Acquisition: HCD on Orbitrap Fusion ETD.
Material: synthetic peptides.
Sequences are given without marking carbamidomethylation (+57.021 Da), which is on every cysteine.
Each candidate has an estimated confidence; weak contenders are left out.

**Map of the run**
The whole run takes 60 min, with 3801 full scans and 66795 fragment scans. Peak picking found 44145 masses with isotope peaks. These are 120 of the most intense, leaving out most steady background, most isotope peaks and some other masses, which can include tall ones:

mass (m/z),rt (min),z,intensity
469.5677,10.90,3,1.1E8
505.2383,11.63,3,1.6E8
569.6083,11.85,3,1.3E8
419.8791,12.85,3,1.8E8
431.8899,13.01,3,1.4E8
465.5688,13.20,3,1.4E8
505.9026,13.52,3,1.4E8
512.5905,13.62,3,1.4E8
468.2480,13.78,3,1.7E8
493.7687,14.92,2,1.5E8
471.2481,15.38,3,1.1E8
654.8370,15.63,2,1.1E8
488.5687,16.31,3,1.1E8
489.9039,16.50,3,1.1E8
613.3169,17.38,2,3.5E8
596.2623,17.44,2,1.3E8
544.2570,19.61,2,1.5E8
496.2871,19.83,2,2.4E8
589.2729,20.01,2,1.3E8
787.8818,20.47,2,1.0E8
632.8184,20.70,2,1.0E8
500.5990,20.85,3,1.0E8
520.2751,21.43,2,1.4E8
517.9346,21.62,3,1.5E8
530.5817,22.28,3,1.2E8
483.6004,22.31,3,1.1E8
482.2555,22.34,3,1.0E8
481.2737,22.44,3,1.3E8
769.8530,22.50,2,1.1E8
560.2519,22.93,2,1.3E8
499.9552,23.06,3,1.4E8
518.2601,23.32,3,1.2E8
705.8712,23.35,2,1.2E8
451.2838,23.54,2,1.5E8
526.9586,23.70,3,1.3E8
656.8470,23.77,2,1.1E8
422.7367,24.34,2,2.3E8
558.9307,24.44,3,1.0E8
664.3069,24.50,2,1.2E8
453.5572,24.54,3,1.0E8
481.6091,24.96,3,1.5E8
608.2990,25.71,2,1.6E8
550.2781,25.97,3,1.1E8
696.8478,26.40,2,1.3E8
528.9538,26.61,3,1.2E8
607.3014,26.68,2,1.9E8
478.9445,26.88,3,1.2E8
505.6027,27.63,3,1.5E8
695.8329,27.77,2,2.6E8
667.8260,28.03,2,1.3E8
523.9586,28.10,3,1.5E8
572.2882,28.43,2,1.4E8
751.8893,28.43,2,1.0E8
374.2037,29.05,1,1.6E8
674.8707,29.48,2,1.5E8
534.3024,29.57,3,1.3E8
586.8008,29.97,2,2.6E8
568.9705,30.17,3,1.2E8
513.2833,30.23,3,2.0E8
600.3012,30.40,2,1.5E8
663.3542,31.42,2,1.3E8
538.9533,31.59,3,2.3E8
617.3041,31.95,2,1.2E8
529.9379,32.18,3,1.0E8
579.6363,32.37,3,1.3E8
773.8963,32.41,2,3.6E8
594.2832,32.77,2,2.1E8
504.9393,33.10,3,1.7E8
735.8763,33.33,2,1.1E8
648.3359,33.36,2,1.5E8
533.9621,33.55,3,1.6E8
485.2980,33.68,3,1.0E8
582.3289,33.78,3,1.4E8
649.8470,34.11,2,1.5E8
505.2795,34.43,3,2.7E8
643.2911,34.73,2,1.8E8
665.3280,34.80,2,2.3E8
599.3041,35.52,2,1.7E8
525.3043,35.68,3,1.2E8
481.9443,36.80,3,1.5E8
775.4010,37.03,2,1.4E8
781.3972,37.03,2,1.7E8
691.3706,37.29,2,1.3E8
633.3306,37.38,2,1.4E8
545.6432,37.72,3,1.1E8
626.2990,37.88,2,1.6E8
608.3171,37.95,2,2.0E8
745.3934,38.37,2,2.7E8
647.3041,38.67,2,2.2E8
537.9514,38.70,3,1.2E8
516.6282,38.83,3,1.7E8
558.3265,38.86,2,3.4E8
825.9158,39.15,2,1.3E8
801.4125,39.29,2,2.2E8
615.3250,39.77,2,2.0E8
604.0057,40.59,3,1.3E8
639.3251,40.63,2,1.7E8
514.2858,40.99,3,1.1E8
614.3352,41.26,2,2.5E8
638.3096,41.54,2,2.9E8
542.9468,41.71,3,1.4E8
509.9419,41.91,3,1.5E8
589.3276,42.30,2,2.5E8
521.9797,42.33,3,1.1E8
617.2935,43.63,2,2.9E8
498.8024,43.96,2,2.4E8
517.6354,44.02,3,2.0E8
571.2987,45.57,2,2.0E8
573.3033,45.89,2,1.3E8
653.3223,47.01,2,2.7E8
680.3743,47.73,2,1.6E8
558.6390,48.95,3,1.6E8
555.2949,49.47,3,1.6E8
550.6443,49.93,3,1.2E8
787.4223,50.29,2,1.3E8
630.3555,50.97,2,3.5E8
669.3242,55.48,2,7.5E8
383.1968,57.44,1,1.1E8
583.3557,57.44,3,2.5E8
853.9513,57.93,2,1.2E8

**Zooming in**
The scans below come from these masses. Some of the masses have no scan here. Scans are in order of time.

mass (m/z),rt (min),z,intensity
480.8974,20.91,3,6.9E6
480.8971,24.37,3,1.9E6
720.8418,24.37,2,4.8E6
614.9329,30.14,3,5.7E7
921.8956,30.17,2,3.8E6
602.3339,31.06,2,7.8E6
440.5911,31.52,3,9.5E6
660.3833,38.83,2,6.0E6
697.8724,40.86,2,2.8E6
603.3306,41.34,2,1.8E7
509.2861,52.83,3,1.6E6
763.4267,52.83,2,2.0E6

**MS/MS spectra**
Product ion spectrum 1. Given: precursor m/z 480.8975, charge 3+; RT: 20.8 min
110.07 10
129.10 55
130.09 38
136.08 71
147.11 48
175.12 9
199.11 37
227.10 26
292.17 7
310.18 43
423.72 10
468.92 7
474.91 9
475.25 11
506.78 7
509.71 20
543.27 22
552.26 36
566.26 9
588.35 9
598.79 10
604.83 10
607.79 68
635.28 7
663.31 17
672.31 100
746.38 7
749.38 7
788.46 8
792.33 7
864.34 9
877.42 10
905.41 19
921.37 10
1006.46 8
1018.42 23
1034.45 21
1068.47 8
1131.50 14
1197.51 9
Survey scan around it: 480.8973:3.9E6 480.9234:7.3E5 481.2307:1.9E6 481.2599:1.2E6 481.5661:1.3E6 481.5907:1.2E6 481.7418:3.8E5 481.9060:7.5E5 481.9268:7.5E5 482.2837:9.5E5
Peptide: PEEGNRYDGIYK
P(correct): 0.99
Matched peaks: 672.31 y11++; 136.08 immonium Y; 607.79 y10++; 129.10 y1-H2O; 147.11 y1; 310.18 y2; 130.09 y1-NH3; 199.11 a2; 227.10 b2; 1018.42 b9; 543.27 y9++; 509.71 b9++; 663.31 y11-H2O++; 1131.50 b10; 598.79 y10-H2O++; 566.26 b10++; 292.17 y2-H2O

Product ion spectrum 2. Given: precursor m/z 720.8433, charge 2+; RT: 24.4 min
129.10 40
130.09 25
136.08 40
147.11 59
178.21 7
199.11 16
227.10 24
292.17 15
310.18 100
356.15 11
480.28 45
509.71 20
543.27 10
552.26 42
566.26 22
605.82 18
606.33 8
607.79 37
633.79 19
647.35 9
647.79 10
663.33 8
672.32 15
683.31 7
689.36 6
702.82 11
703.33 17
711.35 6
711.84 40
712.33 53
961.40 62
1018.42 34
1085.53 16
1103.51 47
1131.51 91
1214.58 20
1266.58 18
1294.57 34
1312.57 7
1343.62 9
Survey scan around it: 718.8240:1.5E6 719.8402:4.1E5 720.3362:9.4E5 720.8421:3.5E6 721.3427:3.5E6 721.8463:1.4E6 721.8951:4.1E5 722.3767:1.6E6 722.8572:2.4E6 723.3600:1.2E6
The same neutral mass as scan 1, in a different charge state, but 4 min later. The peaks in common include scan 1's b9++, b10, b10++, y1, y2, y9++, y10++ and y11++.
Peptide: PEEGNRYDGIYK
P(correct): 0.99
Matched peaks: 310.18 y2; 1131.51 b10; 961.40 b8; 147.11 y1; 712.33 prec-NH3++; 1103.51 a10; 480.28 y4; 129.10 y1-H2O; 711.84 prec-H2O++; 136.08 immonium Y; 607.79 y10++; 1018.42 b9; 1294.57 b11; 130.09 y1-NH3; 227.10 b2; 566.26 b10++; 1214.58 y10; 509.71 b9++; 1266.58 a11; 199.11 a2; 1085.53 y9; 672.32 y11++; 292.17 y2-H2O; 356.15 b3; 647.79 b11++; 543.27 y9++; 1343.62 y11; 683.31 b6

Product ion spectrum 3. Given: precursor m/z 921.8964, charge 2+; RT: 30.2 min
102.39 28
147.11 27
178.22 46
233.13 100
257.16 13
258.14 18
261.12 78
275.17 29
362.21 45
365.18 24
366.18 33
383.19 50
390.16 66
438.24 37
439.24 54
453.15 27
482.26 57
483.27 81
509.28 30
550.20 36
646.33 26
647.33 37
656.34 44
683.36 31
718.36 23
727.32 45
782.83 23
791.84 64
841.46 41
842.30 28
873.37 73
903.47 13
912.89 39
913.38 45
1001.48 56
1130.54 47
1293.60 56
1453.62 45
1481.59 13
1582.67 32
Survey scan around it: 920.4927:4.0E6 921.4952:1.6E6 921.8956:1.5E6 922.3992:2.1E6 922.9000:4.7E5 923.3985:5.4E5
Peptide: PYECYECGKFFSQK
P(correct): 0.99
Matched peaks: 233.13 a2; 261.12 b2; 873.37 y13++; 390.16 b3; 791.84 y12++; 1001.48 y8; 1293.60 y10; 1130.54 y9; 913.38 prec-NH3++; 727.32 y11++; 362.21 y3; 1453.62 y11; 656.34 y5; 841.46 y7; 912.89 prec-H2O++; 550.20 b4; 1582.67 y12; 509.28 y4; 275.17 y2; 842.30 b6; 147.11 y1; 453.15 int YEC; 782.83 y12-H2O++; 258.14 y2-NH3; 1481.59 b11; 257.16 y2-H2O

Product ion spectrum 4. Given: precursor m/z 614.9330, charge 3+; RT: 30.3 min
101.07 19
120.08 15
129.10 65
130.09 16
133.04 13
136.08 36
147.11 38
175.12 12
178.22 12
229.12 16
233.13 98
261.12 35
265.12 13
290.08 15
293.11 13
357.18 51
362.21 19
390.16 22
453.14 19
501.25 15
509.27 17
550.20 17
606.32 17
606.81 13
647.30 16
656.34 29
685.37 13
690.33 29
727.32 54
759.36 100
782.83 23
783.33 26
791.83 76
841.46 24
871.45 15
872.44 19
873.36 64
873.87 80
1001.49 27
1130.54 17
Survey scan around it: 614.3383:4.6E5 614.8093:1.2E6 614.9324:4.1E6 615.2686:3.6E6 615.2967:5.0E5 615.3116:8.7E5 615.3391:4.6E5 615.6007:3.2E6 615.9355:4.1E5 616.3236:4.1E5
Same neutral mass as scan 3, in a different charge state and at about the same time. The peaks in common include that scan's y4, y5, y7, y8, y9, y11++, y12++ and y13++.
Peptide: PYECYECGKFFSQK
P(correct): 0.99
Matched peaks: 233.13 a2; 873.87 y13++ isotope; 791.83 y12++; 129.10 y1-H2O; 873.36 y13++; 727.32 y11++; 147.11 y1; 136.08 immonium Y; 261.12 b2; 656.34 y5; 1001.49 y8; 783.33 y12-NH3++; 841.46 y7; 782.83 y12-H2O++; 390.16 b3; 453.14 int YEC; 101.07 immonium Q; 362.21 y3; 509.27 y4; 550.20 b4; 1130.54 y9; 130.09 y1-NH3; 647.30 y10++; 501.25 y8++; 120.08 immonium F; 290.08 int EC; 265.12 int YE-CO; 133.04 immonium C(cam); 293.11 int YE

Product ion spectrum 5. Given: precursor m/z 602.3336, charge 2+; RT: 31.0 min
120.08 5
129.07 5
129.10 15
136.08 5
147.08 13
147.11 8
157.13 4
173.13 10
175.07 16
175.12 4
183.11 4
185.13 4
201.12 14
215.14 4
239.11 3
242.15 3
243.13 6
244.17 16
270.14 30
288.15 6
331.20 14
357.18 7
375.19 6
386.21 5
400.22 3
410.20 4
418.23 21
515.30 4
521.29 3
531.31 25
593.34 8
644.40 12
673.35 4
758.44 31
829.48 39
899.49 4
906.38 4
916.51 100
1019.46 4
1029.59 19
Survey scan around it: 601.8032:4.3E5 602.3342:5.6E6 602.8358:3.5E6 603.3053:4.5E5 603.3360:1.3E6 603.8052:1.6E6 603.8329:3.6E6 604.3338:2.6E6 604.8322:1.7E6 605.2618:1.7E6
Peptide: SSLSANIISSPK
P(correct): 0.99
Matched peaks: 916.51 y9; 829.48 y8; 758.44 y7; 270.14 b3-H2O; 531.31 y5; 418.23 y4; 1029.59 y10; 175.07 b2; 244.17 y2; 129.10 y1-H2O; 201.12 int SL; 331.20 y3; 147.08 a2; 644.40 y6; 173.13 int SL-CO; 147.11 y1; 357.18 b4-H2O; 375.19 b4; 288.15 b3; 386.21 int LSAN; 515.30 y10++; 183.11 int SL-H2O; 673.35 b7; 899.49 y9-NH3; 400.22 y4-H2O

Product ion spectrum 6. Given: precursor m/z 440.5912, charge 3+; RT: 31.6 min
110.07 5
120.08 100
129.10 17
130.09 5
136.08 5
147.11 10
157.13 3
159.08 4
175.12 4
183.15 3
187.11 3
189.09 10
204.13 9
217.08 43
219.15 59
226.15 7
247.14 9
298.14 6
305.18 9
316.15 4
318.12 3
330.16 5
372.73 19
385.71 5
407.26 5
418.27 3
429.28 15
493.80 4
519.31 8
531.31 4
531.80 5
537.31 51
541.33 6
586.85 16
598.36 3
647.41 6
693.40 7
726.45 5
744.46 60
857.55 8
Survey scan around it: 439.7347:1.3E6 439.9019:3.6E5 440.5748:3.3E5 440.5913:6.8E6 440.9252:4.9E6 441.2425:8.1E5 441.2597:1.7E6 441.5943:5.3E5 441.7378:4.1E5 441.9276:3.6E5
Peptide: FVSELPKTITGK
P(correct): 0.99
Matched peaks: 120.08 immonium F; 744.46 y7; 219.15 a2; 537.31 y10++; 217.08 int SE; 372.73 y7++; 129.10 y1-H2O; 586.85 y11++; 429.28 y8++; 189.09 int SE-CO; 147.11 y1; 204.13 y2; 305.18 y3; 247.14 b2; 857.55 y8; 519.31 y5; 226.15 int PK; 298.14 int VSE-H2O; 647.41 y6; 541.33 int PKTIT; 330.16 int SEL; 726.45 y7-H2O; 130.09 y1-NH3; 159.08 int TG; 493.80 y9++; 316.15 int VSE; 187.11 y2-NH3; 598.36 int PKTITG; 418.27 y4

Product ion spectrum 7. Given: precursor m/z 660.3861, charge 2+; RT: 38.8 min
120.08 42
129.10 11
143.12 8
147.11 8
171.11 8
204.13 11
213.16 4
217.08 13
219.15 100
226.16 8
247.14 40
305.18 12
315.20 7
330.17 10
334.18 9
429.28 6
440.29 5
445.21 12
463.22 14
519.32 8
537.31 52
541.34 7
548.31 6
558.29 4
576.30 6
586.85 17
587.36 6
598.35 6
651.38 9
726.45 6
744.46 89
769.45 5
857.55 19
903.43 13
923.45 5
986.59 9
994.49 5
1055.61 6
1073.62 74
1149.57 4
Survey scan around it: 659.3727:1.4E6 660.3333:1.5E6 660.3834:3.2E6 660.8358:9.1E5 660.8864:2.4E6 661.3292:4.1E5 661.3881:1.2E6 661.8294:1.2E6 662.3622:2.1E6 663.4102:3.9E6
The same neutral mass as scan 6, at another charge, but 7 min later. Recurring here: that scan's y1, y2, y3, y5, y7, y8, y10++ and y11++.
Peptide: FVSELPKTITGK
P(correct): 0.99
Matched peaks: 219.15 a2; 744.46 y7; 1073.62 y10; 537.31 y10++; 120.08 immonium F; 247.14 b2; 857.55 y8; 586.85 y11++; 463.22 b4; 217.08 int SE; 445.21 b4-H2O; 305.18 y3; 204.13 y2; 129.10 y1-H2O; 330.17 int SEL; 651.38 prec-H2O++; 334.18 b3; 986.59 y9; 519.32 y5; 147.11 y1; 226.16 int PK; 541.34 int PKTIT; 315.20 y6-H2O++; 726.45 y7-H2O; 576.30 b5; 548.31 a5; 587.36 y11++ isotope; 598.35 int PKTITG; 1055.61 y10-H2O; 440.29 int LPKT; 558.29 b5-H2O

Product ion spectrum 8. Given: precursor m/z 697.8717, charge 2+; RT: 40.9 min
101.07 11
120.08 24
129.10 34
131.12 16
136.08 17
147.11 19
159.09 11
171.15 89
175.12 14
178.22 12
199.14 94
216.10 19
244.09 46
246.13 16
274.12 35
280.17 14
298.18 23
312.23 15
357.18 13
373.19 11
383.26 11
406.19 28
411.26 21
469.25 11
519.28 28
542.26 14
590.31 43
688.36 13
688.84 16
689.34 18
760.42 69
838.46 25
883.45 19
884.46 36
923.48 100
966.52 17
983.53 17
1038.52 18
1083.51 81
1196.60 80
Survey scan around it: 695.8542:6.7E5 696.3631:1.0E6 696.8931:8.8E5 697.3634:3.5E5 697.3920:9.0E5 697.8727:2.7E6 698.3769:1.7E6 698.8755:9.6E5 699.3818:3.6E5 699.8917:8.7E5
Peptide: VVLCYGIALGSDK
P(correct): 0.99
Matched peaks: 923.48 y9; 199.14 b2; 171.15 a2; 1083.51 y10; 1196.60 y11; 760.42 y8; 590.31 y6; 274.12 int LC; 129.10 y1-H2O; 406.19 y4; 519.28 y5; 147.11 y1; 136.08 immonium Y; 246.13 int LC-CO; 312.23 b3; 542.26 y10++; 373.19 int VLC

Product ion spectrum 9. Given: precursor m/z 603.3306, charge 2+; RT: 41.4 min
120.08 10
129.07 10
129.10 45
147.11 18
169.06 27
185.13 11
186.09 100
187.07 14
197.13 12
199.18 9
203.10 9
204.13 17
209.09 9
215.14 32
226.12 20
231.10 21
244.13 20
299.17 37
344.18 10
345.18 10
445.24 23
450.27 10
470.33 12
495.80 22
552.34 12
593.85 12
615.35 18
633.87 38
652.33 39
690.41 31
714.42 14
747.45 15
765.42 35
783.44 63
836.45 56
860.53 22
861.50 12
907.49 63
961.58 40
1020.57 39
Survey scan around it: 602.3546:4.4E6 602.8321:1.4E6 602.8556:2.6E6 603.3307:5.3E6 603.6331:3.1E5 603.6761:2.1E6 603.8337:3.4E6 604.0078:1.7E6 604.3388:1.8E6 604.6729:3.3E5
Peptide: GQLAAISDFVGK
P(correct): 0.99
Matched peaks: 186.09 b2; 907.49 y9; 836.45 y8; 129.10 y1-H2O; 1020.57 y10; 652.33 y6; 299.17 b3; 765.42 y7; 169.06 b2-NH3; 445.24 y9-H2O++; 147.11 y1; 204.13 y2; 185.13 int LA; 450.27 y4; 120.08 immonium F

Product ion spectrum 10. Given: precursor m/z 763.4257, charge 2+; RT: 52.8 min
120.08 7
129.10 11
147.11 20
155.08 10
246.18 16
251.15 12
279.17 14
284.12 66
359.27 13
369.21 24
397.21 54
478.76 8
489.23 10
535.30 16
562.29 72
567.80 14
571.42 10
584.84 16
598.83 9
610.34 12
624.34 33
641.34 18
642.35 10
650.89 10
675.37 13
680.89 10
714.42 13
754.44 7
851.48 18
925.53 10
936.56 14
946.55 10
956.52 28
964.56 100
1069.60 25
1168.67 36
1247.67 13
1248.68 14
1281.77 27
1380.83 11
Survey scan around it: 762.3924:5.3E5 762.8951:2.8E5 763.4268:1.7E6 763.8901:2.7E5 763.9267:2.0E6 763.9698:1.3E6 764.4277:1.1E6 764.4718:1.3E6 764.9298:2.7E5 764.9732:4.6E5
Peptide: HLKDFPILPGEIF
P(correct): 0.99
Matched peaks: 964.56 b8; 562.29 y5; 284.12 int PGE; 397.21 int LPGE; 624.34 b11++; 851.48 b7; 641.34 b5; 936.56 a8; 1248.68 b11 isotope; 279.17 y2; 1247.67 b11; 675.37 y6; 251.15 b2; 946.55 b8-H2O; 642.35 b5 isotope; 680.89 b12++; 120.08 immonium F

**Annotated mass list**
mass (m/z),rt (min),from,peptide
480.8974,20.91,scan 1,PEEGNRYDGIYK
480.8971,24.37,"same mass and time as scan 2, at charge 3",PEEGNRYDGIYK
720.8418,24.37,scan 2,PEEGNRYDGIYK
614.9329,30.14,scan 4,PYECYECGKFFSQK
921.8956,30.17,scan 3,PYECYECGKFFSQK
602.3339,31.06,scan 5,SSLSANIISSPK
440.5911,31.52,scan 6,FVSELPKTITGK
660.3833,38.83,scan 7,FVSELPKTITGK
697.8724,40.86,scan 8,VVLCYGIALGSDK
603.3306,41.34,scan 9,GQLAAISDFVGK
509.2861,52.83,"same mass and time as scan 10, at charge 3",HLKDFPILPGEIF
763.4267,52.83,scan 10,HLKDFPILPGEIF